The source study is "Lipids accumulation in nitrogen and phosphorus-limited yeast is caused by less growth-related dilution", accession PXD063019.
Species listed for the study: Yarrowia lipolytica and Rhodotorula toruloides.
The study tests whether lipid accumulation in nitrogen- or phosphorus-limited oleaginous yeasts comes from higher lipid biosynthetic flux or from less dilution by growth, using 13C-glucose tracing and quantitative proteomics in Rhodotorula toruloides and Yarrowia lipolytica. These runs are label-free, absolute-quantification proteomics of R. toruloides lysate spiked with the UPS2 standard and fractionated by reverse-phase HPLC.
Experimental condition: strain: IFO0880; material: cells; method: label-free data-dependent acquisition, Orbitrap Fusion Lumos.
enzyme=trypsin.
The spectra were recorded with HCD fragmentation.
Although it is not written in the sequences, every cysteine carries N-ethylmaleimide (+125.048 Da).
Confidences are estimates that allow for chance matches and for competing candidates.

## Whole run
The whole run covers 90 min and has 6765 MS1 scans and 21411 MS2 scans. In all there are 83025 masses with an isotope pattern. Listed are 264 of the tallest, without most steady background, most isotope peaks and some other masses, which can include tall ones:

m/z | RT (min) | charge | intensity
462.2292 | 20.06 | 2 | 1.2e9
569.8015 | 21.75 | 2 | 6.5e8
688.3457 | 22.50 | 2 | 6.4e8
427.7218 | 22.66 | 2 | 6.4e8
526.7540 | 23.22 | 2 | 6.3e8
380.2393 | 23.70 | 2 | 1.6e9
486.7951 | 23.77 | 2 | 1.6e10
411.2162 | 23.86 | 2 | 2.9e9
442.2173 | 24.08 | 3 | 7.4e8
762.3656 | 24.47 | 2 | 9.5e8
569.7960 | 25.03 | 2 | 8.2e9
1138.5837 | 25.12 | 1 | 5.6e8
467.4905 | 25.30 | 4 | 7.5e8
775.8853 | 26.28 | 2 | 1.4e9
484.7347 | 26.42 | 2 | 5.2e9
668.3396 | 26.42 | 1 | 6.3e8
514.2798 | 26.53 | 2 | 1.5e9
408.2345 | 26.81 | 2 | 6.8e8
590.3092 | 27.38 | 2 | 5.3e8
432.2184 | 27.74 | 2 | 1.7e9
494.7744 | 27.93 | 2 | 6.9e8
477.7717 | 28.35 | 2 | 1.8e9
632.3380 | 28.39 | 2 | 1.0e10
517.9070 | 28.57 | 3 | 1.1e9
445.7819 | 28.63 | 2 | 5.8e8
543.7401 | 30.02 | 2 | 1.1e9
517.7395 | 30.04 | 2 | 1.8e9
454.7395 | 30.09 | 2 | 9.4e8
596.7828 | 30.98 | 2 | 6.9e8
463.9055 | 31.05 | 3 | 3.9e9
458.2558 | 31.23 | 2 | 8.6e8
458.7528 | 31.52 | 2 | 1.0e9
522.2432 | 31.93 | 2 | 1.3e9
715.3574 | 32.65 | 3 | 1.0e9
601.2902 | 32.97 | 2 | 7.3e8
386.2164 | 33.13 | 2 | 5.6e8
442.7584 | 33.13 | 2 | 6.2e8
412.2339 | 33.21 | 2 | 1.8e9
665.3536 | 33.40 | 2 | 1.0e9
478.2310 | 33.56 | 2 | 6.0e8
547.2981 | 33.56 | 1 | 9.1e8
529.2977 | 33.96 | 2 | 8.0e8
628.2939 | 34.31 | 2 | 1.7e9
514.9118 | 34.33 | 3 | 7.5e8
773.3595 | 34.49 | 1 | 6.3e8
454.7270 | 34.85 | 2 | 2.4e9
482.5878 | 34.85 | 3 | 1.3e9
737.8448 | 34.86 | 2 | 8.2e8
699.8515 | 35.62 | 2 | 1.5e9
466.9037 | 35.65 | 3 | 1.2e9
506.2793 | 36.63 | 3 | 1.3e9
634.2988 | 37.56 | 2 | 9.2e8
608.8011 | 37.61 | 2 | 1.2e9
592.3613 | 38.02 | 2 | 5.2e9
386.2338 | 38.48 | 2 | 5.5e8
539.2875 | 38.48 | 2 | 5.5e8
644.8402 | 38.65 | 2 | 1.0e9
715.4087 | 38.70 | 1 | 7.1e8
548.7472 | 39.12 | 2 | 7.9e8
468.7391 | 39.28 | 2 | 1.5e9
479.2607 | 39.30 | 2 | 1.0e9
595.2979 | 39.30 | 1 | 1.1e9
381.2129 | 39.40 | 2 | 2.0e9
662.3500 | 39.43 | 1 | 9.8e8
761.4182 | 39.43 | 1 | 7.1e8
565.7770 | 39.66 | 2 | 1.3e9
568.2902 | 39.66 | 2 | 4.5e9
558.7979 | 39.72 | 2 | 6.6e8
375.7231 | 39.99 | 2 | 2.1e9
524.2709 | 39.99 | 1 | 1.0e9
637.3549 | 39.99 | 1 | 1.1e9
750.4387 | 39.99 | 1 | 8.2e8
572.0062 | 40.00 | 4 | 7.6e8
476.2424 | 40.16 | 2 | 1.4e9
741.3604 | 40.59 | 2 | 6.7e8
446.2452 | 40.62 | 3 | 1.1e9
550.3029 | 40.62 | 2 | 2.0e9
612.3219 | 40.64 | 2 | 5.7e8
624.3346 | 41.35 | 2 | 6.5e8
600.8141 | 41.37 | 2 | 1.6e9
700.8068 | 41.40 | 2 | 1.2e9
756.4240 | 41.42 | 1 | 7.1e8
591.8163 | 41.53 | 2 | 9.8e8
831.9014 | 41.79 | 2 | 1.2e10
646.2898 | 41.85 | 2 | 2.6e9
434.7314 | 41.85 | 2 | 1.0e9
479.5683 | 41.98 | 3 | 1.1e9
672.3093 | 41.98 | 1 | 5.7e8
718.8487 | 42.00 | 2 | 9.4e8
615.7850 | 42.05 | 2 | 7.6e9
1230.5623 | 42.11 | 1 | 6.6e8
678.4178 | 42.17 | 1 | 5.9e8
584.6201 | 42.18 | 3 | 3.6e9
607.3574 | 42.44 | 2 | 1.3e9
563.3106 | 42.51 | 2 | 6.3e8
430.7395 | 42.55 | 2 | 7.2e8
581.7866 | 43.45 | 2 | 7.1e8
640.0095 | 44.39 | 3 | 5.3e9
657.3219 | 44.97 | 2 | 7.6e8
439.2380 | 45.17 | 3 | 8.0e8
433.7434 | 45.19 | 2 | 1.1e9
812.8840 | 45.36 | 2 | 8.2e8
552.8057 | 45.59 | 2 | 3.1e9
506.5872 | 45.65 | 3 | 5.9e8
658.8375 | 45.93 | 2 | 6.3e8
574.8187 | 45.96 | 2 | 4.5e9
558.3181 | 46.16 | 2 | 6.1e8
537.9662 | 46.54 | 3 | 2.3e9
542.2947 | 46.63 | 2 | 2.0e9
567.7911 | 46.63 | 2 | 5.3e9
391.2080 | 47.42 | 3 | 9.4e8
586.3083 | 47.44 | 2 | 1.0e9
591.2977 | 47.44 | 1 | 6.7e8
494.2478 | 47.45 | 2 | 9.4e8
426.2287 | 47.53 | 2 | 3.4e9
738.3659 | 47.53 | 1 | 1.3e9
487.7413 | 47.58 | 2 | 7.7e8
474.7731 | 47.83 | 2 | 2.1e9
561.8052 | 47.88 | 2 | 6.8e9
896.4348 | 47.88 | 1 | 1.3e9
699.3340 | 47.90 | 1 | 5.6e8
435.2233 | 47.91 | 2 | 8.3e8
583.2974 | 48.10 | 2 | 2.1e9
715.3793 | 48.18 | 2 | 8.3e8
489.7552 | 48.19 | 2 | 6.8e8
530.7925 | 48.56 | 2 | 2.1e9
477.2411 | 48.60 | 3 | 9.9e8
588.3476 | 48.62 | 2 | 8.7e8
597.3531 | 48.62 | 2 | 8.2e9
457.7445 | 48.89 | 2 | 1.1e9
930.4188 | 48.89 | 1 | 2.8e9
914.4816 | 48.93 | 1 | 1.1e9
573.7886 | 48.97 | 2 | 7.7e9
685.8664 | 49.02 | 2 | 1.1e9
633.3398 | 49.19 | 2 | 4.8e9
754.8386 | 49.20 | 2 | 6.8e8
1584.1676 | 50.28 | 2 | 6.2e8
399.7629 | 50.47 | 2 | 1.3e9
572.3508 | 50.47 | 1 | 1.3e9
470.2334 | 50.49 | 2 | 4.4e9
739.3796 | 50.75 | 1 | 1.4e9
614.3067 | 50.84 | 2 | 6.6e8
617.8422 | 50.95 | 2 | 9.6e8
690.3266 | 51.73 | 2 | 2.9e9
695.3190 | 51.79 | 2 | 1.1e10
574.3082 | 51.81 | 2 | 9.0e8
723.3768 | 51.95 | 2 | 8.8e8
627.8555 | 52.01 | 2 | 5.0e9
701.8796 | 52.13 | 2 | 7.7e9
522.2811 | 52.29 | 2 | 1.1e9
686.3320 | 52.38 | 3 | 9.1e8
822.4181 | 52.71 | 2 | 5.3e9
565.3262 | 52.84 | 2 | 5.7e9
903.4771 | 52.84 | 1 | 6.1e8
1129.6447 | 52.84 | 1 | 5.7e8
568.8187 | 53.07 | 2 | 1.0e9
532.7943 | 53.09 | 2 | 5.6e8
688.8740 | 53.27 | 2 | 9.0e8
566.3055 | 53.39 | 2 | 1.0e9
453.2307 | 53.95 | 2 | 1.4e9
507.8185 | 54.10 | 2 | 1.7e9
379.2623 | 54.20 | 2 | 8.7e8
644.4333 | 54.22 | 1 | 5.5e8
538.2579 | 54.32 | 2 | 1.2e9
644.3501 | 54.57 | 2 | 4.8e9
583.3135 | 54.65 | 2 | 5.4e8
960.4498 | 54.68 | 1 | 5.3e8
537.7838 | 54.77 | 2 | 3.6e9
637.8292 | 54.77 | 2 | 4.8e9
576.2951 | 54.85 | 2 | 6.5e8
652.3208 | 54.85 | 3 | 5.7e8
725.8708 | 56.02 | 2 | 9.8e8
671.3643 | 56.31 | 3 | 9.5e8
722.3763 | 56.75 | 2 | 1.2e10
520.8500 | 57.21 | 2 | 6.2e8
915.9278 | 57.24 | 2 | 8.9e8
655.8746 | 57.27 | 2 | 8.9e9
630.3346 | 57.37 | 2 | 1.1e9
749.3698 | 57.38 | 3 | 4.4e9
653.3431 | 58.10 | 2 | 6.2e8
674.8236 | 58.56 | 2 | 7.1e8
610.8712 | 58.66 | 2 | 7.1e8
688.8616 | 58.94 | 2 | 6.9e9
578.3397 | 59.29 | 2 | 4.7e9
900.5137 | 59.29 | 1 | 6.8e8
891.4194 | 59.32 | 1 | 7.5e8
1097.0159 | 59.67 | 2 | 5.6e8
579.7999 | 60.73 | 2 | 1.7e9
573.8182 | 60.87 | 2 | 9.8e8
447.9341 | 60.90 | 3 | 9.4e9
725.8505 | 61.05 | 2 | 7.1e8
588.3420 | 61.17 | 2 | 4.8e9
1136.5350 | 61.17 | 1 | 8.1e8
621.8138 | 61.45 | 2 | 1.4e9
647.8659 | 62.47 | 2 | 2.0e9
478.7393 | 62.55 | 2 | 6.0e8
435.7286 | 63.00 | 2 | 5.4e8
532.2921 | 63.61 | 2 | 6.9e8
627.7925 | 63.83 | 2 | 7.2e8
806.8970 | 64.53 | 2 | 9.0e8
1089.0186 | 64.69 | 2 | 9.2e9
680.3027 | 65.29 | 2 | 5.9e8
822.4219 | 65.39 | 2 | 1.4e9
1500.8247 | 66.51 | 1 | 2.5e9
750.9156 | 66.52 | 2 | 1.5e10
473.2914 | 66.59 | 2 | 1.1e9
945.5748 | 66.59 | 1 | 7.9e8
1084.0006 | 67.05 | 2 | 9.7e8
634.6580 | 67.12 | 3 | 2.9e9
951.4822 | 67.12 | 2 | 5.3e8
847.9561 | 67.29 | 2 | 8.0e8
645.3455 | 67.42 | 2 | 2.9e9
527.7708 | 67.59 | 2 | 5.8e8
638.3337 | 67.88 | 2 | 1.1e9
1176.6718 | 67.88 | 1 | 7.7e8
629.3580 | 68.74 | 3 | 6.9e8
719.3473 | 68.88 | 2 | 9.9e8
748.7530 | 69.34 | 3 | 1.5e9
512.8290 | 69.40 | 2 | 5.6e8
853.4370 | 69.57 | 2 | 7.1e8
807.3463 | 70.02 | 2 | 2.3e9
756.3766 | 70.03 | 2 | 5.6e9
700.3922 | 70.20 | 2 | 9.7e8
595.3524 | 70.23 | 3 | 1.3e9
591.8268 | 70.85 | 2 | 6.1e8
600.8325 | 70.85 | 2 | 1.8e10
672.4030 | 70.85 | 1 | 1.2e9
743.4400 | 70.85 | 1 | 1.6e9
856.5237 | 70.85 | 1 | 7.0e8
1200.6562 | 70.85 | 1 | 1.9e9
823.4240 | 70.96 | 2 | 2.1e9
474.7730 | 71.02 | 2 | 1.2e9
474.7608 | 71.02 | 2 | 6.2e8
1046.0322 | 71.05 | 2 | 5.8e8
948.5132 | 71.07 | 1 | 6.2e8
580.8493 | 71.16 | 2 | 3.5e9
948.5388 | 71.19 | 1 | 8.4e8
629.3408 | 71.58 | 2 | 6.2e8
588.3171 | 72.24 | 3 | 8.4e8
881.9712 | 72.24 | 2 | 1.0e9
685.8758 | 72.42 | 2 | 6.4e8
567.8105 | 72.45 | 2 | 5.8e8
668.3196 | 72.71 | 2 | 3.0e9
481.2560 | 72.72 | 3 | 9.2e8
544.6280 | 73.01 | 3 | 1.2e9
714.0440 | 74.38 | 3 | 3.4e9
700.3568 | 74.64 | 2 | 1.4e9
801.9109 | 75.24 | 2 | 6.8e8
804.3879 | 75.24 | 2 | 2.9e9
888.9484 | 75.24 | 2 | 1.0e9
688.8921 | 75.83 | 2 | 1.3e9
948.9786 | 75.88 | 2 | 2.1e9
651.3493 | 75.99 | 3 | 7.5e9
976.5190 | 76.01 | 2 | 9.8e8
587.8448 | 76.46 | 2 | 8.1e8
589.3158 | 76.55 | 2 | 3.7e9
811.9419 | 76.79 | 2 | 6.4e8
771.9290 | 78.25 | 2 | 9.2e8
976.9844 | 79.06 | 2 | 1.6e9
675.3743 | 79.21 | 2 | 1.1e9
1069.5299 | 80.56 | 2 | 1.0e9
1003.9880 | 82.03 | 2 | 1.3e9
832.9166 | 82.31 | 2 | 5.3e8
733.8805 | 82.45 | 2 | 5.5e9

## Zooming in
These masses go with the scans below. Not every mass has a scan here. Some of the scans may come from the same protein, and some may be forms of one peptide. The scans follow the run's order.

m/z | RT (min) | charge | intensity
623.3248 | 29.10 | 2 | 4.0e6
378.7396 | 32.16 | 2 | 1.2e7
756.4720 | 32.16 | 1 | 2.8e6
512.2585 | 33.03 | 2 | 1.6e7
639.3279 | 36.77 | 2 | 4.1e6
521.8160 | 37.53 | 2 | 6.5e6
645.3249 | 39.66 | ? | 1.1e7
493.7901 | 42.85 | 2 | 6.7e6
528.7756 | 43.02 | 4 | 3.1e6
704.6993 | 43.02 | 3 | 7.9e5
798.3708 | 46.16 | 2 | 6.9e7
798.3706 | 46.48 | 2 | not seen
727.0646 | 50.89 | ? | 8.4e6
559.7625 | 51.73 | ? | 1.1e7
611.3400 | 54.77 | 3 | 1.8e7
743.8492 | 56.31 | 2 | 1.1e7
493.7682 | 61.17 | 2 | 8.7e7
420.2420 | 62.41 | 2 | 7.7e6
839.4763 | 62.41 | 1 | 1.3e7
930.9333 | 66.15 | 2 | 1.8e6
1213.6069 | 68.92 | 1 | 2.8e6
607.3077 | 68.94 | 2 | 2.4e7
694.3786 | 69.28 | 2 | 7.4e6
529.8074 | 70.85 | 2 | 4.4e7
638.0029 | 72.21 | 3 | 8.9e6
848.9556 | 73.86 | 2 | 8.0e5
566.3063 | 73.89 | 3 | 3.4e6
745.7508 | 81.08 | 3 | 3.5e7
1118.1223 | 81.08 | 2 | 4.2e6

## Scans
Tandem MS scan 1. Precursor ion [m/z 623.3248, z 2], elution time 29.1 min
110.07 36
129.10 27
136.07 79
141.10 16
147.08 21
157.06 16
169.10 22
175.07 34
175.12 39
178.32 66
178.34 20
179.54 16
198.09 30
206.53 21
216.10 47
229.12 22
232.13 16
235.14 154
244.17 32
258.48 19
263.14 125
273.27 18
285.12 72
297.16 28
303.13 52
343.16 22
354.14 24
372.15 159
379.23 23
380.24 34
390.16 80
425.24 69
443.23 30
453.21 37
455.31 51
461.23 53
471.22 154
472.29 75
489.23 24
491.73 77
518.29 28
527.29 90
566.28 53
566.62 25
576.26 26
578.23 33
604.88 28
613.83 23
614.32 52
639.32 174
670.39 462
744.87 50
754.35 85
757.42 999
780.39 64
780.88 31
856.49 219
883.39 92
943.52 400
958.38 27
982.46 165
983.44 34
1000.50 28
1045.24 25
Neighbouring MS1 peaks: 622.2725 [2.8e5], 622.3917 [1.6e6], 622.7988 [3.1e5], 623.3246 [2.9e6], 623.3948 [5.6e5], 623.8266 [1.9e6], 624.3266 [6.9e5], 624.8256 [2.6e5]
Call: SSQSVSPTPISR
How sure: 99%
Could also be: none
From: BY PROTMAP: gi|342319743|gb|EGU11690.1| putative Rab family GTP-binding protein [Rhodotorula glutinis ATCC 204091] (FGENESH: predicted gene_6.443, A0A0K3CGI3)
Marked peaks: y1 +R = 175.12 | y4 +PIS = 472.29 | y6 +PT = 670.39 | y7 +S = 757.42 | y8 +V = 856.49 | y9 +S = 943.52 | b2 +SS = 175.07 | b3 +Q = 303.13 | b4 +S = 390.16 | b5 +V = 489.23 | b6 +S = 576.26 | y10-18^2+ = 527.29 | b2-18 = 157.06 | b3-18 = 285.12 | b4-18 = 372.15 | b5-18 = 471.22 | a2 = 147.08 | a5 = 461.23 | parent-18^2+ = 614.32 | internal SQ-18 = 198.09 | internal SQ = 216.10

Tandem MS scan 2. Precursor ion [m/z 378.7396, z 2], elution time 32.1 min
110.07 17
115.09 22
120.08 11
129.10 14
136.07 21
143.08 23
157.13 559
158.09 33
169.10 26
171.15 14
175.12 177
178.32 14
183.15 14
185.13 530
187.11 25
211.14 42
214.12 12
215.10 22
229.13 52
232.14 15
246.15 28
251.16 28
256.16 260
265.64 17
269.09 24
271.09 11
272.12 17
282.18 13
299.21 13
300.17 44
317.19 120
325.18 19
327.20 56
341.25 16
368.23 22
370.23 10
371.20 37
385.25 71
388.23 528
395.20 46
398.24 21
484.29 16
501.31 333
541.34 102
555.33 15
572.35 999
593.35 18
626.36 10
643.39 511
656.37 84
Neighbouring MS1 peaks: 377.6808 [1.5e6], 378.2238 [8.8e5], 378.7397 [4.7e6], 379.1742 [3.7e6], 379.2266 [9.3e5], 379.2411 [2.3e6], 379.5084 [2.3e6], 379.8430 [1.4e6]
Call: LAALAAAR
How sure: 99%
Could also be: none
From: RHTO0S08e03884g1_1 (RHTO0S_08e03884g, A0A061B6Z3)
Marked peaks: y1 +R = 175.12 | y2 +A = 246.15 | y3 +A = 317.19 | y4 +A = 388.23 | y5 +L = 501.31 | y5^2+ = 251.16 | y6 +A = 572.35 | y7 +A = 643.39 | b2 +LA = 185.13 | b3 +A = 256.16 | y1-17 = 158.09 | y2-17 = 229.13 | y3-17 = 300.17 | y4-17 = 371.20 | y5-17 = 484.29 | y6-17 = 555.33 | y7-17 = 626.36 | a2 = 157.13 | internal AA-28 = 115.09 | internal AA = 143.08 | internal AAA = 214.12 | internal AALA = 327.20

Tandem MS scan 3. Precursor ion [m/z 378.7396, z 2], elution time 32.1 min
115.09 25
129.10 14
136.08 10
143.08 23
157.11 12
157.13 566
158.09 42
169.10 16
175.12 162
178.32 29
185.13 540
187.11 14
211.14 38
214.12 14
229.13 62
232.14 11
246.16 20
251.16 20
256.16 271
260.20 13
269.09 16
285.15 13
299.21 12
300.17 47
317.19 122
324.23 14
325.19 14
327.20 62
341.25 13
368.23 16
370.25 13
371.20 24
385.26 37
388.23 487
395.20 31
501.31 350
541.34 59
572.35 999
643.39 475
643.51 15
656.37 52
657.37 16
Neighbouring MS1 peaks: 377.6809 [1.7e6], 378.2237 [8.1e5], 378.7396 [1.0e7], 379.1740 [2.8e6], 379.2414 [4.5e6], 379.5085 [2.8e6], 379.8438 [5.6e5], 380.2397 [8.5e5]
The same precursor as scan 2 and at about the same time. Recurring here: scan 2's y1, y2, y3, y4, y5, y5^2+, y6 and y7.
Call: LAALAAAR
How sure: 99%
Could also be: none
From: RHTO0S08e03884g1_1 (RHTO0S_08e03884g, A0A061B6Z3)
Marked peaks: y1 +R = 175.12 | y2 +A = 246.16 | y3 +A = 317.19 | y4 +A = 388.23 | y5 +L = 501.31 | y5^2+ = 251.16 | y6 +A = 572.35 | y7 +A = 643.39 | b2 +LA = 185.13 | b3 +A = 256.16 | y1-17 = 158.09 | y2-17 = 229.13 | y3-17 = 300.17 | y4-17 = 371.20 | a2 = 157.13 | internal AA-28 = 115.09 | internal AA = 143.08 | internal AAA = 214.12 | internal AALA = 327.20

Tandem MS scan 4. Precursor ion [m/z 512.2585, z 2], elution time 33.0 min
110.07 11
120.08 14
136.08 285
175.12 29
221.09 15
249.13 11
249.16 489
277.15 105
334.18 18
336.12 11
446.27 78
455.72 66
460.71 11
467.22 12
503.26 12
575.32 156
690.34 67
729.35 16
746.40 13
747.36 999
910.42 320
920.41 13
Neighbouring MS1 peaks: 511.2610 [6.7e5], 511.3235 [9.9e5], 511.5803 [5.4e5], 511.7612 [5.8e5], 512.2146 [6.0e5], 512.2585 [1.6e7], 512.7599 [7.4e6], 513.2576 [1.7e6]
Call: LYGDEGTLR
How sure: 99%
Could also be: none
From: Uncharacterized protein (AAT19DRAFT_10969, A0A2S9ZYI7)
Marked peaks: y1 +R = 175.12 | y4 +GTL = 446.27 | y5 +E = 575.32 | y6 +D = 690.34 | y7 +G = 747.36 | y8 +Y = 910.42 | y8^2+ = 455.72 | b2 +LY = 277.15 | b3 +G = 334.18 | y7-18 = 729.35 | a2 = 249.16 | parent-18^2+ = 503.26 | internal YG = 221.09 | internal YGD = 336.12 | Y immonium = 136.08

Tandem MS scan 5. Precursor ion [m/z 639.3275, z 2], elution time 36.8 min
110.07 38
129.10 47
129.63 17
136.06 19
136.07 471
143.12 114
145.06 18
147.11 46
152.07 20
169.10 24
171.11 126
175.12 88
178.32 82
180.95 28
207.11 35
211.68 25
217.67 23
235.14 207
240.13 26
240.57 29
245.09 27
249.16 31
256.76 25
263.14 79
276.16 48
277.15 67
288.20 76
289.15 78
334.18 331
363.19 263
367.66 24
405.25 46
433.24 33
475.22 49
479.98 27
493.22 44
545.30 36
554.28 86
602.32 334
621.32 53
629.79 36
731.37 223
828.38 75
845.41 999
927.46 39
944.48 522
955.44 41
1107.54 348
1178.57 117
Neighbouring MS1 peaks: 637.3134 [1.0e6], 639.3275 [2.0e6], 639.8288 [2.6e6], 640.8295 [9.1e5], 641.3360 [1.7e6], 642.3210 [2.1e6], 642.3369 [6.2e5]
Call: VAYVNEGQELR
How sure: 99%
Could also be: none
From: Peroxisomal targeting signal receptor (FGENESH: predicted gene_11.243, A0A0K3CRU3)
Marked peaks: y1 +R = 175.12 | y2 +L = 288.20 | y4 +QE = 545.30 | y5 +G = 602.32 | y6 +E = 731.37 | y7 +N = 845.41 | y8 +V = 944.48 | y9 +Y = 1107.54 | y9^2+ = 554.28 | y10 +A = 1178.57 | b2 +VA = 171.11 | b3 +Y = 334.18 | b4 +V = 433.24 | y7-17 = 828.38 | y8-17 = 927.46 | a2 = 143.12 | a4 = 405.25 | internal YV-28 = 235.14 | internal YV = 263.14 | Y immonium = 136.07

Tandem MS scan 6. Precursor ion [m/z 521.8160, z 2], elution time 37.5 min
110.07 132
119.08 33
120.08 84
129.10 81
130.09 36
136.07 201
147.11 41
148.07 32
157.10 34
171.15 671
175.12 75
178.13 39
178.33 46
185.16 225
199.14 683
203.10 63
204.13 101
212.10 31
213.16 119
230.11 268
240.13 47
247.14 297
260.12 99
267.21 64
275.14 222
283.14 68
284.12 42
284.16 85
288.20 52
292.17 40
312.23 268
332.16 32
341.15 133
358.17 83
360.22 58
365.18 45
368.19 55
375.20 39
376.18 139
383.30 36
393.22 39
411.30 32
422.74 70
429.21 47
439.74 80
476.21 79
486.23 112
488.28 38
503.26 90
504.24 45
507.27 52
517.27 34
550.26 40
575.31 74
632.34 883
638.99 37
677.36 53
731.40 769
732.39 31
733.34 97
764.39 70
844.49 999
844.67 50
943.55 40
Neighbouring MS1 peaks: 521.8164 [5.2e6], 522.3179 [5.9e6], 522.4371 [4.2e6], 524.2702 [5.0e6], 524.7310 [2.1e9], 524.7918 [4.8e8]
Call: VVIVGSQGVGK
How sure: 99%
Could also be: none
From: BY PROTMAP: gi|342319743|gb|EGU11690.1| putative Rab family GTP-binding protein [Rhodotorula glutinis ATCC 204091] (FGENESH: predicted gene_6.443, A0A0K3CGI3)
Marked peaks: y1 +K = 147.11 | y2 +G = 204.13 | y4 +GV = 360.22 | y5 +Q = 488.28 | y6 +S = 575.31 | y7 +G = 632.34 | y8 +V = 731.40 | y9 +I = 844.49 | y9^2+ = 422.74 | y10 +V = 943.55 | b2 +VV = 199.14 | b3 +I = 312.23 | b4 +V = 411.30 | y1-18 = 129.10 | y1-17 = 130.09 | a2 = 171.15 | a4 = 383.30 | internal VG = 157.10 | internal VI-28 = 185.16 | internal VI = 213.16

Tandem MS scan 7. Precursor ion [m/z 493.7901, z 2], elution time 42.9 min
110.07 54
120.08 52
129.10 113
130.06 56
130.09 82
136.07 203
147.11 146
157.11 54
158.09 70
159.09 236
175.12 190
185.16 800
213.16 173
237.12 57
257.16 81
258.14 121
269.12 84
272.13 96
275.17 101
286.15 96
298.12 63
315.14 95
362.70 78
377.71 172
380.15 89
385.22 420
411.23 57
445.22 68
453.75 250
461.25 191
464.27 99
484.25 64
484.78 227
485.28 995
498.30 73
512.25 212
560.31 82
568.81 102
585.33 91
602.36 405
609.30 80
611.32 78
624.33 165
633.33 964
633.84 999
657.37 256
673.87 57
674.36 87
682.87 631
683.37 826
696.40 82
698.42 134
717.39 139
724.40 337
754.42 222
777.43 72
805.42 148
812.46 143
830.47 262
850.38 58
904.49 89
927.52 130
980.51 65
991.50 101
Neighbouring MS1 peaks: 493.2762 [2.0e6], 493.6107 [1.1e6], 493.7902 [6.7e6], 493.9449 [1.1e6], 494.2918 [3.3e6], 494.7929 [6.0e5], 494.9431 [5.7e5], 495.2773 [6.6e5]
Call: RLDLSIGGR
How sure: 90%
Could also be: REVLKDAR (5%)
The fragments do not clearly separate these candidates.
From: Leucine rich repeat domain containing protein (AAT19DRAFT_13977, A0A2T0AAD2)
Marked peaks (first sequence): y1 +R = 175.12 | y6 = 602.36 | y7 +D = 717.39 | y8 +L = 830.47 | b3 +RLD = 385.22 | b4 +L = 498.30 | b5 +S = 585.33 | b6 +I = 698.42 | b8 +GG = 812.46 | y1-18 = 157.11 | y1-17 = 158.09 | y3-17 = 272.13 | parent-18^2+ = 484.78 | parent-17^2+ = 485.28 | internal SIG = 258.14

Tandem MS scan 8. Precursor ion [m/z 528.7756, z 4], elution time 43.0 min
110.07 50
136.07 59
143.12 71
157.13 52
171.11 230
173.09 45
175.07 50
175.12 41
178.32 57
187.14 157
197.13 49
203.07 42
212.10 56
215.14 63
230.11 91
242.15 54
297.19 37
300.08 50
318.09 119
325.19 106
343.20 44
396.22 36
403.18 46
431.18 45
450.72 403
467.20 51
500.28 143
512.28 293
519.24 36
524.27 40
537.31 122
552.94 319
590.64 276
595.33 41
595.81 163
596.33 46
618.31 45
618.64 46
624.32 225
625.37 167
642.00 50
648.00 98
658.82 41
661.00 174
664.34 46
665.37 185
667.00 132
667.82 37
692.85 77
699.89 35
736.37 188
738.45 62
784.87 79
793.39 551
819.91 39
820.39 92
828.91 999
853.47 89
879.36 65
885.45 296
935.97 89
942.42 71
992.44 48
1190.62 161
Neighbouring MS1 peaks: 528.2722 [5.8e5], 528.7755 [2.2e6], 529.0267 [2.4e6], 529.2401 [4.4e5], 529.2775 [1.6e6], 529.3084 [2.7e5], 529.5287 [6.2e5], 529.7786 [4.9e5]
Call: LGATLANSGHPEDAIQAYRK
How sure: 99%
Could also be: none
From: Peroxisomal targeting signal receptor (FGENESH: predicted gene_11.243, A0A0K3CRU3)
Marked peaks: y4 = 537.31 | y5 +Q = 665.37 | y10 = 1190.62 | y10^2+ = 595.81 | y11^2+ +H = 664.34 | y12^2+ +G = 692.85 | y13^2+ +S = 736.37 | y14^2+ +N = 793.39 | y15^2+ +A = 828.91 | y15^3+ = 552.94 | y16^2+ +L = 885.45 | y16^3+ = 590.64 | y17^2+ +T = 935.97 | y17^3+ = 624.32 | y18^3+ +A = 648.00 | y19^3+ +G = 667.00 | b2 +LG = 171.11 | b3 +A = 242.15 | b4 +T = 343.20 | b14^2+ = 667.82 | y14-17^2+ = 784.87 | y15-18^2+ = 819.91 | y15-17^2+ = 820.39 | b4-18 = 325.19 | b14-18^2+ = 658.82 | a2 = 143.12 | internal AT = 173.09 | internal TL-28 = 187.14 | internal TL-18 = 197.13 | internal GAT-18 = 212.10 | internal TL = 215.14 | internal GAT = 230.11 | H immonium = 110.07 | Y immonium = 136.07

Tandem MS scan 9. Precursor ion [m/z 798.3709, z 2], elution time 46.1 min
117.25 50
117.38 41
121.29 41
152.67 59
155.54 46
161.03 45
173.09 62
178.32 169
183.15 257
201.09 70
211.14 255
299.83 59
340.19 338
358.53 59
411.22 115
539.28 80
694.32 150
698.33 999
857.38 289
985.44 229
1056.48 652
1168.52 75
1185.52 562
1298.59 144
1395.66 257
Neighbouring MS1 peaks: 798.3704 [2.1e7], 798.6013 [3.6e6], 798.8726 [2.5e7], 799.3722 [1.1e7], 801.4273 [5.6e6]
Call: AEPLEAQYEMSATR
How sure: 65%
Could also be: AEPIEAQYEMSATR (35%)
The I/L forms fit the peaks equally well.
From: RHTO0S08e03884g1_1 (RHTO0S_08e03884g, A0A061B6Z3)
Marked peaks (first sequence): y6 = 694.32 | y7 +Y = 857.38 | y8 +Q = 985.44 | y9 +A = 1056.48 | y10 +E = 1185.52 | y12 +PL = 1395.66 | y12^2+ = 698.33 | b2 +AE = 201.09 | b4 +PL = 411.22 | a2 = 173.09 | internal PL-28 = 183.15 | internal PL = 211.14 | internal EPL = 340.19 | internal PLEAQ = 539.28

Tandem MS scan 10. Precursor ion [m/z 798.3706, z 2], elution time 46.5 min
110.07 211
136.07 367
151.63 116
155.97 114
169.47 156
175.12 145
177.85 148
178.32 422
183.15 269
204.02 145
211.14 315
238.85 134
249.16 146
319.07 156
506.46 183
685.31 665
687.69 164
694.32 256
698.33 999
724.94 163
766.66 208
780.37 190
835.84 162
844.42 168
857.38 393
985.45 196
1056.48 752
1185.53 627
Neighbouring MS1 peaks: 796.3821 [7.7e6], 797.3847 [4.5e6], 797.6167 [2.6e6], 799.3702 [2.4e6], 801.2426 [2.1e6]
Call: AEPLEAQYEMSATR
How sure: 65%
Could also be: AEPIEAQYEMSATR (35%)
The I/L forms fit the peaks equally well.
From: RHTO0S08e03884g1_1 (RHTO0S_08e03884g, A0A061B6Z3)
Marked peaks (first sequence): y1 +R = 175.12 | y6 = 694.32 | y7 +Y = 857.38 | y8 +Q = 985.45 | y9 +A = 1056.48 | y10 +E = 1185.53 | y12^2+ +PL = 698.33 | internal PL = 211.14 | Y immonium = 136.07

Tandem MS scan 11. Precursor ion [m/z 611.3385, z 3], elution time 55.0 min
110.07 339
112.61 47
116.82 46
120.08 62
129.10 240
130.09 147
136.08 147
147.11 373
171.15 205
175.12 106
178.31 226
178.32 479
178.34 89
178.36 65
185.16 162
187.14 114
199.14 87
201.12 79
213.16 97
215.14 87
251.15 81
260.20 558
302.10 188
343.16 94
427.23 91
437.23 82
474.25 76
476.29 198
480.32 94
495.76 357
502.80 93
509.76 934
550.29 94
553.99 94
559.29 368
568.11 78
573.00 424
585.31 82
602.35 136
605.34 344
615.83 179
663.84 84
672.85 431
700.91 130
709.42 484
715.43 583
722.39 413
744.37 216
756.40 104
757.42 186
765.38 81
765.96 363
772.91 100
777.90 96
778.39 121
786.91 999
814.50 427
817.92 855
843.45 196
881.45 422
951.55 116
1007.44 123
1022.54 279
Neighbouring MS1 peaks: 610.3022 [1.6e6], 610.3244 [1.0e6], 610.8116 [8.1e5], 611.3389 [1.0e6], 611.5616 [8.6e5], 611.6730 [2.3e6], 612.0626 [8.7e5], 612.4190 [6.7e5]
Call: N(deam)GELNRPVHVINVEIK
How sure: 95%
Could also be: none
From: protein-serine/threonine phosphatase (FGENESH: predicted gene_6.441, A0A0K3CFC5)
Marked peaks: y1 +K = 147.11 | y2 +I = 260.20 | y5 +NVE = 602.35 | y6 +I = 715.43 | y7 +V = 814.50 | y8^2+ +H = 476.29 | y12^2+ = 709.42 | y13^2+ +L = 765.96 | y14^3+ +E = 553.99 | y15^3+ +G = 573.00 | b3 +N(deam)GE = 302.10 | b8 = 881.45 | b9^2+ +H = 509.76 | b10^2+ +V = 559.29 | b11^2+ +I = 615.83 | b12^2+ +N = 672.85 | b13^2+ +V = 722.39 | b14^2+ +E = 786.91 | b15^2+ +I = 843.45 | y1-18 = 129.10 | y1-17 = 130.09 | y12-17^2+ = 700.91 | b10-18^2+ = 550.29 | b14-18^2+ = 777.90 | b14-17^2+ = 778.39 | parent-18^3+ = 605.34 | internal VI-28 = 185.16 | internal VI = 213.16 | H immonium = 110.07

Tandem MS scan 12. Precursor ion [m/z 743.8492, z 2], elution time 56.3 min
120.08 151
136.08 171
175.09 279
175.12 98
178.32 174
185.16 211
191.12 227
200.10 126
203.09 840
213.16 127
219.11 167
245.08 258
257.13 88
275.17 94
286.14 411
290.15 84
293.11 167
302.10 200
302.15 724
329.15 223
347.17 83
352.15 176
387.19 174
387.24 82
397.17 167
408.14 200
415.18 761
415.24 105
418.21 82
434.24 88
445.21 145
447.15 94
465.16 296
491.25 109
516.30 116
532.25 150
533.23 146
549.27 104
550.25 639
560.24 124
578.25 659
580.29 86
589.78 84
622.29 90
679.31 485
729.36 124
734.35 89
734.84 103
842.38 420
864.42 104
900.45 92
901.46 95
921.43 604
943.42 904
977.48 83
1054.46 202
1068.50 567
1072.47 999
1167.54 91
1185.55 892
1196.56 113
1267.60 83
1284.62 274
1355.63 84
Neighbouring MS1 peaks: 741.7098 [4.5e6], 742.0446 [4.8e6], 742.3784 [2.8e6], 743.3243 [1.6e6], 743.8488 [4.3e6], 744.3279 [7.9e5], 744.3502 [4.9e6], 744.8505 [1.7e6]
Call: MAVLETYGMTDGAK
How sure: 99%
Could also be: none
From: Uncharacterized protein (AAT19DRAFT_10969, A0A2S9ZYI7)
Marked peaks: y3 +GAK = 275.17 | y5 +TD = 491.25 | y6 +M = 622.29 | y7 +G = 679.31 | y8 +Y = 842.38 | y9 +T = 943.42 | y10 +E = 1072.47 | y11 +L = 1185.55 | y12 +V = 1284.62 | b2 +MA = 203.09 | b3 +V = 302.15 | b4 +L = 415.24 | y10-18 = 1054.46 | y11-18 = 1167.54 | y12-17 = 1267.60 | a2 = 175.09 | parent-18^2+ = 734.84 | internal VL-28 = 185.16 | internal VL = 213.16 | Y immonium = 136.08

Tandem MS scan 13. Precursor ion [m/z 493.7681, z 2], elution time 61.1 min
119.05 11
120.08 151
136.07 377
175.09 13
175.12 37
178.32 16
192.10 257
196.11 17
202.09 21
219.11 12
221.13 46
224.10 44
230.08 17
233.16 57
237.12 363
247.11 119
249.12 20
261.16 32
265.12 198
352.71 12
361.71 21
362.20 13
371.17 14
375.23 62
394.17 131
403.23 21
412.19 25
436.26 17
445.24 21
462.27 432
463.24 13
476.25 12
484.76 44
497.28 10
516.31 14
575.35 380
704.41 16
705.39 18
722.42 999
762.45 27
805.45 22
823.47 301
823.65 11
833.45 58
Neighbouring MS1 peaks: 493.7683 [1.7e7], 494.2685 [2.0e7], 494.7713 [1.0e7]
Call: YTFLSSLR
How sure: 99%
Could also be: none
From: Malic enzyme (FGENESH: predicted gene_5.140, A0A0K3CAF6)
Marked peaks: y1 +R = 175.12 | y3 +SL = 375.23 | y4 +S = 462.27 | y5 +L = 575.35 | y6 +F = 722.42 | y6^2+ = 361.71 | y7 +T = 823.47 | b2 +YT = 265.12 | b3 +F = 412.19 | y4-17 = 445.24 | y6-18 = 704.41 | y6-17 = 705.39 | y6-18^2+ = 352.71 | y7-18 = 805.45 | y7-18^2+ = 403.23 | b2-18 = 247.11 | b3-18 = 394.17 | a2 = 237.12 | parent-18^2+ = 484.76 | internal TF-28 = 221.13 | internal FL-28 = 233.16 | internal TF = 249.12 | internal FL = 261.16 | internal TFL = 362.20 | F immonium = 120.08 | Y immonium = 136.07

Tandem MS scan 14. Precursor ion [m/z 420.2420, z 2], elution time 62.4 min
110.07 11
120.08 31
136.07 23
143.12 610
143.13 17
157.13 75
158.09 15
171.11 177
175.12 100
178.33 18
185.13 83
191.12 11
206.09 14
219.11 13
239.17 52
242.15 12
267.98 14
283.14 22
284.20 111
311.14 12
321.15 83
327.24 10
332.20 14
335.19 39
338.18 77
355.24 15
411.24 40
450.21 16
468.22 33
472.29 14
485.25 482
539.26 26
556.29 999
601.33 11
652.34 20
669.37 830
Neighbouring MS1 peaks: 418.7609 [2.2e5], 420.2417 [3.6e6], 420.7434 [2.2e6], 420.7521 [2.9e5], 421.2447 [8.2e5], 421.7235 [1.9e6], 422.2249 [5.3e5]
Call: GLLAFYR
How sure: 99%
Could also be: none
From: RHTO0S08e03884g1_1 (RHTO0S_08e03884g, A0A061B6Z3)
Marked peaks: y1 +R = 175.12 | y2 +Y = 338.18 | y3 +F = 485.25 | y4 +A = 556.29 | y5 +L = 669.37 | y5^2+ = 335.19 | b2 +GL = 171.11 | b3 +L = 284.20 | b4 +A = 355.24 | y1-17 = 158.09 | y2-17 = 321.15 | y3-17 = 468.22 | y4-17 = 539.26 | y5-17 = 652.34 | a2 = 143.12 | a4 = 327.24 | parent-18^2+ = 411.24 | internal LA-28 = 157.13 | internal LA = 185.13 | internal AF-28 = 191.12 | internal AF = 219.11 | internal FY-28 = 283.14 | internal FY = 311.14 | internal LAF = 332.20 | F immonium = 120.08 | Y immonium = 136.07

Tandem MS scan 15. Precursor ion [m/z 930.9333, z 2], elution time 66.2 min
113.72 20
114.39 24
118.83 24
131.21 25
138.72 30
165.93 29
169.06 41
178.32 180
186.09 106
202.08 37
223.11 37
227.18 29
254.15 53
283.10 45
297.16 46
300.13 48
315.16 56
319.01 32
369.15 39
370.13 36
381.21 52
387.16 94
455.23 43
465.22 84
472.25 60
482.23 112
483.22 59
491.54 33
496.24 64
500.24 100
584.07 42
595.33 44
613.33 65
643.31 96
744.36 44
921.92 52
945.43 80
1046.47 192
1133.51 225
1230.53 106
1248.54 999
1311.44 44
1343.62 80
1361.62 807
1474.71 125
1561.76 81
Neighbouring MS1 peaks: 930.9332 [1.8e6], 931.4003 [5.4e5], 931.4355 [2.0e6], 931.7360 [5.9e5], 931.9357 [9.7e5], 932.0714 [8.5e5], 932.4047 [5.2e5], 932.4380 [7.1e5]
Call: GQNSLLDSTSNTFDSFK
How sure: 99%
Could also be: none
From: RHTO0S01e06084g1_1 (RHTO0S_01e06084g, A0A061AF22)
Marked peaks: y3 +SFK = 381.21 | y4 +D = 496.24 | y5 +F = 643.31 | y6 +T = 744.36 | y8 +SN = 945.43 | y9 +T = 1046.47 | y10 +S = 1133.51 | y11 +D = 1248.54 | y12 +L = 1361.62 | y13 +L = 1474.71 | b2 +GQ = 186.09 | b3 +N = 300.13 | b4 +S = 387.16 | b5 +L = 500.24 | b6 +L = 613.33 | y11-18 = 1230.53 | y12-18 = 1343.62 | b2-17 = 169.06 | b3-17 = 283.10 | b4-18 = 369.15 | b4-17 = 370.13 | b5-18 = 482.23 | b5-17 = 483.22 | b6-18 = 595.33 | a5 = 472.25 | parent-18^2+ = 921.92 | internal NS = 202.08 | internal LL = 227.18 | internal NSL-18 = 297.16 | internal NSL = 315.16

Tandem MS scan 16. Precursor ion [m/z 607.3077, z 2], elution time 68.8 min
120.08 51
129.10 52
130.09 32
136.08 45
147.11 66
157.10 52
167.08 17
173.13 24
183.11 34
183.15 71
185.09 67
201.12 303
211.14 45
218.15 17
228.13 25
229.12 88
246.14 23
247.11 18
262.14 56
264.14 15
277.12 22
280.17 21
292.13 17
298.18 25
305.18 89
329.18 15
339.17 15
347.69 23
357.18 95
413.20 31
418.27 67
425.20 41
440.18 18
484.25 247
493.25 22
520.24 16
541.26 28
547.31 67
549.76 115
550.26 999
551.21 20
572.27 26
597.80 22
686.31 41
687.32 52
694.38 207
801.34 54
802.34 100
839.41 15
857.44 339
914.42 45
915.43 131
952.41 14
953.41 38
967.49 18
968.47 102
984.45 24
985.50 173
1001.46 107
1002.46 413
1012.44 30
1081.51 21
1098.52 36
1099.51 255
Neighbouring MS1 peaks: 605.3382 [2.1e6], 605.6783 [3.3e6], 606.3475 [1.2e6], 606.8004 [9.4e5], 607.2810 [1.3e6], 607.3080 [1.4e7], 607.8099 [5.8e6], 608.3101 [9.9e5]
Call: N(deam)LQYFEISAK
How sure: 98%
Could also be: none
From: GTP-binding nuclear protein (AAT19DRAFT_8534, A0A061AIQ2)
Marked peaks: y1 +K = 147.11 | y2 +A = 218.15 | y3 +S = 305.18 | y4 +I = 418.27 | y5 +E = 547.31 | y6 +F = 694.38 | y6^2+ = 347.69 | y7 +Y = 857.44 | y8 +Q = 985.50 | y8^2+ = 493.25 | b2 +N(deam)L = 229.12 | b3 +Q = 357.18 | b4 +Y = 520.24 | y1-18 = 129.10 | y1-17 = 130.09 | y8-18 = 967.49 | y8-17 = 968.47 | y8-18^2+ = 484.25 | b3-18 = 339.17 | a2 = 201.12 | a3 = 329.18 | internal YFE = 440.18 | F immonium = 120.08 | Y immonium = 136.08

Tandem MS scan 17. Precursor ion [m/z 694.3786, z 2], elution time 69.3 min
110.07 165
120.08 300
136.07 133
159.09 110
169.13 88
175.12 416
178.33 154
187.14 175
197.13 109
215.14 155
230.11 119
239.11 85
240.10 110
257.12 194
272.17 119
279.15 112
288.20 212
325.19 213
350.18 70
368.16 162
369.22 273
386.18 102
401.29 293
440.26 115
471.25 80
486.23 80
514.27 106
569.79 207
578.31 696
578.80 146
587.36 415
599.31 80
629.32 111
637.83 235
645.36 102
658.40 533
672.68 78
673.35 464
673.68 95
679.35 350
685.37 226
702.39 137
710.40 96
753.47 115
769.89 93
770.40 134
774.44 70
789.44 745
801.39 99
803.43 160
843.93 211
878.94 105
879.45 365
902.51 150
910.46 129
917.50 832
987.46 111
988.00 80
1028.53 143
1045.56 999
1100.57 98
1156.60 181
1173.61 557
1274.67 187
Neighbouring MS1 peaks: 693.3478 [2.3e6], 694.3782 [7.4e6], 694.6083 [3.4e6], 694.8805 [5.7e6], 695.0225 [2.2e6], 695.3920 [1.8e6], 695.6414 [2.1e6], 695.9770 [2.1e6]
Call: ITQQQMAWLIR
How sure: 99%
Could also be: none
From: 3,4-dihydroxy-2-butanone 4-phosphate synthase (FGENESH: predicted gene_9.352, A0A0K3CL10)
Marked peaks: y1 +R = 175.12 | y2 +I = 288.20 | y3 +L = 401.29 | y4 +W = 587.36 | y5 +A = 658.40 | y6 +M = 789.44 | y7 +Q = 917.50 | y8 +Q = 1045.56 | y9 +Q = 1173.61 | y10 +T = 1274.67 | y10^2+ = 637.83 | b2 +IT = 215.14 | b4 +QQ = 471.25 | b5 +Q = 599.31 | b7 +MA = 801.39 | b8 +W = 987.46 | y8-17 = 1028.53 | y9-17 = 1156.60 | y9-17^2+ = 578.80 | y10-17^2+ = 629.32 | b2-18 = 197.13 | b3-18 = 325.19 | a2 = 187.14 | parent-18^2+ = 685.37 | internal TQ = 230.11 | internal QQ = 257.12 | internal TQQQ = 486.23 | W immonium = 159.09

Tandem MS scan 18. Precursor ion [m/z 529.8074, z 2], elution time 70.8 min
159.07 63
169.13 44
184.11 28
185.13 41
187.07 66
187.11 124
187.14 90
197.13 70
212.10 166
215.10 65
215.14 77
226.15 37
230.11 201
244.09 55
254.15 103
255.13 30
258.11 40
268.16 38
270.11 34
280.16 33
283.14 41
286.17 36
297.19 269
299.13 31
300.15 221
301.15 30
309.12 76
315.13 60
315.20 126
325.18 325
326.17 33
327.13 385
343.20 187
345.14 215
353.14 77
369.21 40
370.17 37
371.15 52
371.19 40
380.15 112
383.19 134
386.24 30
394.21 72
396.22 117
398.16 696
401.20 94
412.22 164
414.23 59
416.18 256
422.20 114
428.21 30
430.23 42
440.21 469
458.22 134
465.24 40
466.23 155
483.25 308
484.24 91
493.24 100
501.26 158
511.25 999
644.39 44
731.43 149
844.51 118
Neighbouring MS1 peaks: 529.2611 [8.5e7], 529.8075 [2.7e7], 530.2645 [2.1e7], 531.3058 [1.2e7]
Call: DVISGVDLLK
How sure: 90%
Could also be: none
From: RHTO0S08e03884g1_1 (RHTO0S_08e03884g, A0A061B6Z3)
Marked peaks: y6 = 644.39 | y7 +S = 731.43 | y8 +I = 844.51 | b2 +DV = 215.10 | a2 = 187.11

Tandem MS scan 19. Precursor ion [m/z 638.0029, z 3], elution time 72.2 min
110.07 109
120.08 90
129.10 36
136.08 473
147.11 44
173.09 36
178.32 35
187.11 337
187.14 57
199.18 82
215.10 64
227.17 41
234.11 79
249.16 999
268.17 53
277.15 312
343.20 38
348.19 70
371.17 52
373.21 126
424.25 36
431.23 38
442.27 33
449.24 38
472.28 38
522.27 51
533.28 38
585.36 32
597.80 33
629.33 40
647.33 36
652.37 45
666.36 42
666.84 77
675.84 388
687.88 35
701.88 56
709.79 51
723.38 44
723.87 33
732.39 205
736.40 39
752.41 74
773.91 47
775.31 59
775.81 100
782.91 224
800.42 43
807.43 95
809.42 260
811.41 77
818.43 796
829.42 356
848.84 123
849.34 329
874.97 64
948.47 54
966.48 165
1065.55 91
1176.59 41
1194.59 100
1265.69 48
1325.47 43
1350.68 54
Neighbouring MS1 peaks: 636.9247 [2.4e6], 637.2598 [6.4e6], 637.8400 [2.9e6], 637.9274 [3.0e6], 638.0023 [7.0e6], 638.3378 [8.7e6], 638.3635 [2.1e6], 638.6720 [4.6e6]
Call: YIATLGVEVHPLTFHTN
How sure: 99%
Could also be: none
From: GTP-binding nuclear protein (AAT19DRAFT_8534, A0A061AIQ2)
Marked peaks: y2 +TN = 234.11 | y3 +H = 371.17 | y7 = 829.42 | y8 +H = 966.48 | y9 +V = 1065.55 | y9^2+ = 533.28 | y10 +E = 1194.59 | y10^2+ = 597.80 | y11^2+ +V = 647.33 | y12 +G = 1350.68 | y12^2+ = 675.84 | y13^2+ +L = 732.39 | y14^2+ +T = 782.91 | y15^2+ +A = 818.43 | y16^2+ +I = 874.97 | b2 +YI = 277.15 | b3 +A = 348.19 | b4 +T = 449.24 | y7-18 = 811.41 | y8-18 = 948.47 | y10-18 = 1176.59 | y12-18^2+ = 666.84 | y13-18^2+ = 723.38 | y13-17^2+ = 723.87 | y14-18^2+ = 773.91 | y15-18^2+ = 809.42 | b4-18 = 431.23 | a2 = 249.16 | internal AT = 173.09 | internal ATLG = 343.20 | H immonium = 110.07 | F immonium = 120.08 | Y immonium = 136.08

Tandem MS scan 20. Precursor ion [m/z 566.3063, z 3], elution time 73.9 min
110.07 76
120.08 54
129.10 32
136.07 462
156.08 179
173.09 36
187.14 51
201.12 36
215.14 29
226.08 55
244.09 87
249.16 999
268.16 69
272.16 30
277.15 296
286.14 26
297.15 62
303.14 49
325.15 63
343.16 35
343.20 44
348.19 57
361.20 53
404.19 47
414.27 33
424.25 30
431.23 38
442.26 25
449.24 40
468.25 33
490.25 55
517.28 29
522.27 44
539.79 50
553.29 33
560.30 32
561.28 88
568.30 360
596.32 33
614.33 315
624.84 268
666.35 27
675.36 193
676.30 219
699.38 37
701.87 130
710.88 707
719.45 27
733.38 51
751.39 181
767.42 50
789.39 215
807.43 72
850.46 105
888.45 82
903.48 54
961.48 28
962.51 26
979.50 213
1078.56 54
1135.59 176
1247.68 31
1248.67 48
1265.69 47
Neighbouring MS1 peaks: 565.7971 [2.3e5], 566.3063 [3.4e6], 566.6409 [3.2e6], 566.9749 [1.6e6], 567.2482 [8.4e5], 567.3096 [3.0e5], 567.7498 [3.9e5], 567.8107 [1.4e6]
Relative to scan 19, this peptide measures about 215.09 Da lighter. The peaks in common include that scan's b2, b3 and b4. Shifted by that mass: that scan's y3 to 156.08 (y1 here), y7 to 614.33 (y5 here), y8 to 751.39 (y6 here), y9 to 850.46 (y7 here), y10 to 979.50 (y8 here).
Call: YIATLGVEVHPLTFH
How sure: 99%
Could also be: none
From: GTP-binding nuclear protein (AAT19DRAFT_8534, A0A061AIQ2)
Marked peaks: y1 +H = 156.08 | y2 +F = 303.14 | y3 +T = 404.19 | y4 +L = 517.28 | y5 +P = 614.33 | y6 +H = 751.39 | y7 +V = 850.46 | y8 +E = 979.50 | y8^2+ = 490.25 | y9 +V = 1078.56 | y9^2+ = 539.79 | y10 +G = 1135.59 | y10^2+ = 568.30 | y11 +L = 1248.67 | y11^2+ = 624.84 | y12^2+ +T = 675.36 | y13^2+ +A = 710.88 | y14^2+ +I = 767.42 | b2 +YI = 277.15 | b3 +A = 348.19 | b4 +T = 449.24 | y5-18 = 596.32 | y6-18 = 733.38 | y8-18 = 961.48 | y12-18^2+ = 666.35 | y13-18^2+ = 701.87 | b4-18 = 431.23 | a2 = 249.16 | parent-18^3+ = 560.30 | internal AT = 173.09 | internal TL-28 = 187.14 | internal TL = 215.14 | internal TLG = 272.16 | internal GVE = 286.14 | internal ATLG = 343.20 | H immonium = 110.07 | F immonium = 120.08 | Y immonium = 136.07

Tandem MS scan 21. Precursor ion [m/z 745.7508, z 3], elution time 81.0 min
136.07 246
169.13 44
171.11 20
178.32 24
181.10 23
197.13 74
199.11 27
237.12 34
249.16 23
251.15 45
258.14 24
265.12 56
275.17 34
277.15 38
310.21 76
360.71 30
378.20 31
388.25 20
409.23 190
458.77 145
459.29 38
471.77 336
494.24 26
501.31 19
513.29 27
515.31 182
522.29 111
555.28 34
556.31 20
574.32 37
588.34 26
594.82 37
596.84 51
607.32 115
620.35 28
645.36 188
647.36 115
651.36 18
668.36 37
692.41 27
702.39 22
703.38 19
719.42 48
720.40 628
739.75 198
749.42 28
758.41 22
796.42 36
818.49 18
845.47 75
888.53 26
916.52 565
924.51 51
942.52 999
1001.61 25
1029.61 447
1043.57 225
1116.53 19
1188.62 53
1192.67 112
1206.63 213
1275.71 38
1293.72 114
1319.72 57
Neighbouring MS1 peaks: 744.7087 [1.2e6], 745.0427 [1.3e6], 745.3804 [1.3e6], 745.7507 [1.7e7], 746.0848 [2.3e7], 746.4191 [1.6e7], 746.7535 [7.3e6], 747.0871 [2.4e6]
Call: HLNELLPVIYTPTVGEAIQK
How sure: 99%
Could also be: none
From: Malic enzyme (FGENESH: predicted gene_5.140, A0A0K3CAF6)
Marked peaks: y2 +QK = 275.17 | y3 +I = 388.25 | y4 +A = 459.29 | y5 +E = 588.34 | y6 +G = 645.36 | y8 +TV = 845.47 | y9 +P = 942.52 | y9^2+ = 471.77 | y10 +T = 1043.57 | y10^2+ = 522.29 | y11 +Y = 1206.63 | y12 +I = 1319.72 | b2 +HL = 251.15 | b4 +NE = 494.24 | b5 +L = 607.32 | b6 +L = 720.40 | b6^2+ = 360.71 | b7^2+ +P = 409.23 | b8 +V = 916.52 | b8^2+ = 458.77 | b9 +I = 1029.61 | b9^2+ = 515.31 | b10 +Y = 1192.67 | b10^2+ = 596.84 | b11 +T = 1293.72 | b11^2+ = 647.36 | y2-17 = 258.14 | y10-18^2+ = 513.29 | y11-18 = 1188.62 | y11-18^2+ = 594.82 | y12-18^2+ = 651.36 | y14-18^2+ = 749.42 | b6-18 = 702.39 | b6-17 = 703.38 | b11-18 = 1275.71 | a6 = 692.41 | a8 = 888.53 | a9 = 1001.61 | parent-18^3+ = 739.75 | internal PV-28 = 169.13 | internal TP-28 = 171.11 | internal TP-18 = 181.10 | internal PV = 197.13 | internal TP = 199.11 | internal YT-28 = 237.12 | internal IY-28 = 249.16 | internal YT = 265.12 | internal IY = 277.15 | internal LPV = 310.21 | internal IYT = 378.20 | internal PTVGEA = 555.28 | Y immonium = 136.07

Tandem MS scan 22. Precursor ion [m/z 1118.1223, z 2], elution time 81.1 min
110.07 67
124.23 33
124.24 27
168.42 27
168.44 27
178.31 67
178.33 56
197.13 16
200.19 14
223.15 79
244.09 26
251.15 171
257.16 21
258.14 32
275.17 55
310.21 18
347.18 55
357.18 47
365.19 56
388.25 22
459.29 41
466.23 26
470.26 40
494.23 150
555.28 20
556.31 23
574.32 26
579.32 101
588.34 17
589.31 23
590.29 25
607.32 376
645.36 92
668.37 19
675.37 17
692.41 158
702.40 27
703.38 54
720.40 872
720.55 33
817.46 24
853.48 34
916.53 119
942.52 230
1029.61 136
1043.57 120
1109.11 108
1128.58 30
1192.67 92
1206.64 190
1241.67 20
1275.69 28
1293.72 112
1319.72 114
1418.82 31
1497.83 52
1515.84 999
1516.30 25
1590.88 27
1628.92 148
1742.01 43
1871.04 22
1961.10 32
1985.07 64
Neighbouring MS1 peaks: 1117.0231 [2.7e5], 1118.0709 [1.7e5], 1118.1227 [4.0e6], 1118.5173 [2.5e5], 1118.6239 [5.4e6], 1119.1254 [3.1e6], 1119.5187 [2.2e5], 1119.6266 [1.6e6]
The same neutral mass as scan 21, at another charge and at about the same time. Shared peaks include that scan's y3, y4, y5, y6, y9, y10, y11 and y12.
Call: HLNELLPVIYTPTVGEAIQK
How sure: 99%
Could also be: none
From: Malic enzyme (FGENESH: predicted gene_5.140, A0A0K3CAF6)
Marked peaks: y2 +QK = 275.17 | y3 +I = 388.25 | y4 +A = 459.29 | y5 +E = 588.34 | y6 +G = 645.36 | y9 +PTV = 942.52 | y10 +T = 1043.57 | y11 +Y = 1206.64 | y12 +I = 1319.72 | y14 +PV = 1515.84 | y15 +L = 1628.92 | y16 +L = 1742.01 | y17 +E = 1871.04 | y18 +N = 1985.07 | b2 +HL = 251.15 | b3 +N = 365.19 | b4 +E = 494.23 | b5 +L = 607.32 | b6 +L = 720.40 | b7 +P = 817.46 | b8 +V = 916.53 | b9 +I = 1029.61 | b10 +Y = 1192.67 | b11 +T = 1293.72 | b14 +PTV = 1590.88 | y2-18 = 257.16 | y2-17 = 258.14 | y14-18 = 1497.83 | b3-18 = 347.18 | b5-18 = 589.31 | b5-17 = 590.29 | b6-18 = 702.40 | b6-17 = 703.38 | a2 = 223.15 | a5 = 579.32 | a6 = 692.41 | parent-18^2+ = 1109.11 | internal PV = 197.13 | internal NE = 244.09 | internal LPV = 310.21 | internal LNE = 357.18 | internal LNEL = 470.26 | internal PTVGEA = 555.28 | internal PVIYT = 574.32 | H immonium = 110.07

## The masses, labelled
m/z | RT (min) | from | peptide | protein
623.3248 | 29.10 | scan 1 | SSQSVSPTPISR | BY PROTMAP: gi|342319743|gb|EGU11690.1| putative Rab family GTP-binding protein [Rhodotorula glutinis ATCC 204091] (A0A0K3CGI3)
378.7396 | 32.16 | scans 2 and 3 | LAALAAAR | RHTO0S08e03884g1_1 (A0A061B6Z3)
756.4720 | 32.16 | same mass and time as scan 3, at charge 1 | LAALAAAR | RHTO0S08e03884g1_1 (A0A061B6Z3)
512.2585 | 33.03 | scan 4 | LYGDEGTLR | Uncharacterized protein (A0A2S9ZYI7)
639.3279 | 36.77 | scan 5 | VAYVNEGQELR | Peroxisomal targeting signal receptor (A0A0K3CRU3)
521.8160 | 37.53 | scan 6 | VVIVGSQGVGK | BY PROTMAP: gi|342319743|gb|EGU11690.1| putative Rab family GTP-binding protein [Rhodotorula glutinis ATCC 204091] (A0A0K3CGI3)
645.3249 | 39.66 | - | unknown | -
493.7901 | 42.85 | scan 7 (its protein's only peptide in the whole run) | RLDLSIGGR | Leucine rich repeat domain containing protein (A0A2T0AAD2) (rests on one peptide)
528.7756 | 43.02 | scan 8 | LGATLANSGHPEDAIQAYRK | Peroxisomal targeting signal receptor (A0A0K3CRU3)
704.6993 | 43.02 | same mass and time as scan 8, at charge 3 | LGATLANSGHPEDAIQAYRK | Peroxisomal targeting signal receptor (A0A0K3CRU3)
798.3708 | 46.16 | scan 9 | AEPLEAQYEMSATR (I or L uncertain) | RHTO0S08e03884g1_1 (A0A061B6Z3)
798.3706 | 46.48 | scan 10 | AEPLEAQYEMSATR (I or L uncertain) | RHTO0S08e03884g1_1 (A0A061B6Z3)
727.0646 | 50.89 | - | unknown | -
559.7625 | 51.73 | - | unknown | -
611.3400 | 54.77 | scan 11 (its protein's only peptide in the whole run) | N(deam)GELNRPVHVINVEIK | protein-serine/threonine phosphatase (A0A0K3CFC5) (rests on one peptide)
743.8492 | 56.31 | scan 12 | MAVLETYGMTDGAK | Uncharacterized protein (A0A2S9ZYI7)
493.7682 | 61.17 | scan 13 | YTFLSSLR | Malic enzyme (A0A0K3CAF6)
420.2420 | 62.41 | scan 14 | GLLAFYR | RHTO0S08e03884g1_1 (A0A061B6Z3)
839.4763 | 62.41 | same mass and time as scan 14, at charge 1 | GLLAFYR | RHTO0S08e03884g1_1 (A0A061B6Z3)
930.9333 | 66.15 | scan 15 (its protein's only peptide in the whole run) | GQNSLLDSTSNTFDSFK | RHTO0S01e06084g1_1 (A0A061AF22) (rests on one peptide)
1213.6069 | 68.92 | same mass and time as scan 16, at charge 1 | N(deam)LQYFEISAK | GTP-binding nuclear protein (A0A061AIQ2)
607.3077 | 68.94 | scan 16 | N(deam)LQYFEISAK | GTP-binding nuclear protein (A0A061AIQ2)
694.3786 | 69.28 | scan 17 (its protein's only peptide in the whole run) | ITQQQMAWLIR | 3,4-dihydroxy-2-butanone 4-phosphate synthase (A0A0K3CL10) (rests on one peptide)
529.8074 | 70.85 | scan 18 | DVISGVDLLK | RHTO0S08e03884g1_1 (A0A061B6Z3)
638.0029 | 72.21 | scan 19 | YIATLGVEVHPLTFHTN | GTP-binding nuclear protein (A0A061AIQ2)
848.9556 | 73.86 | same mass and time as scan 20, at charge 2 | YIATLGVEVHPLTFH | GTP-binding nuclear protein (A0A061AIQ2)
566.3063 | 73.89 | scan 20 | YIATLGVEVHPLTFH | GTP-binding nuclear protein (A0A061AIQ2)
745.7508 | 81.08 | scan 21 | HLNELLPVIYTPTVGEAIQK | Malic enzyme (A0A0K3CAF6)
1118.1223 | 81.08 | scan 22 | HLNELLPVIYTPTVGEAIQK | Malic enzyme (A0A0K3CAF6)

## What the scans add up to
- Scans 1 and 6: 2 peptides of BY PROTMAP: gi|342319743|gb|EGU11690.1| putative Rab family GTP-binding protein [Rhodotorula glutinis ATCC 204091] (FGENESH: predicted gene_6.443, A0A0K3CGI3). These scans cover residues 121-132 and 246-256 of its 714 residues.
- Scans 2, 3, 9, 10, 14 and 18: 4 peptides of RHTO0S08e03884g1_1 (RHTO0S_08e03884g, A0A061B6Z3). These scans cover residues 175-184, 553-559, 767-780 and 831-838 of its 950 residues.
- Scans 4 and 12: 2 peptides of Uncharacterized protein (AAT19DRAFT_10969, A0A2S9ZYI7). These scans cover residues 52-60 and 375-388 of its 444 residues.
- Scans 5 and 8: 2 peptides of Peroxisomal targeting signal receptor (FGENESH: predicted gene_11.243, A0A0K3CRU3). These scans cover residues 456-466 and 570-589 of its 694 residues.
- Scans 13, 21 and 22: 2 peptides of Malic enzyme (FGENESH: predicted gene_5.140, A0A0K3CAF6). These scans cover residues 136-143 and 157-176 of its 634 residues.
- Scans 16, 19 and 20: 3 peptides of GTP-binding nuclear protein (AAT19DRAFT_8534, A0A061AIQ2). These scans cover residues 39-55 and 143-152 of its 217 residues.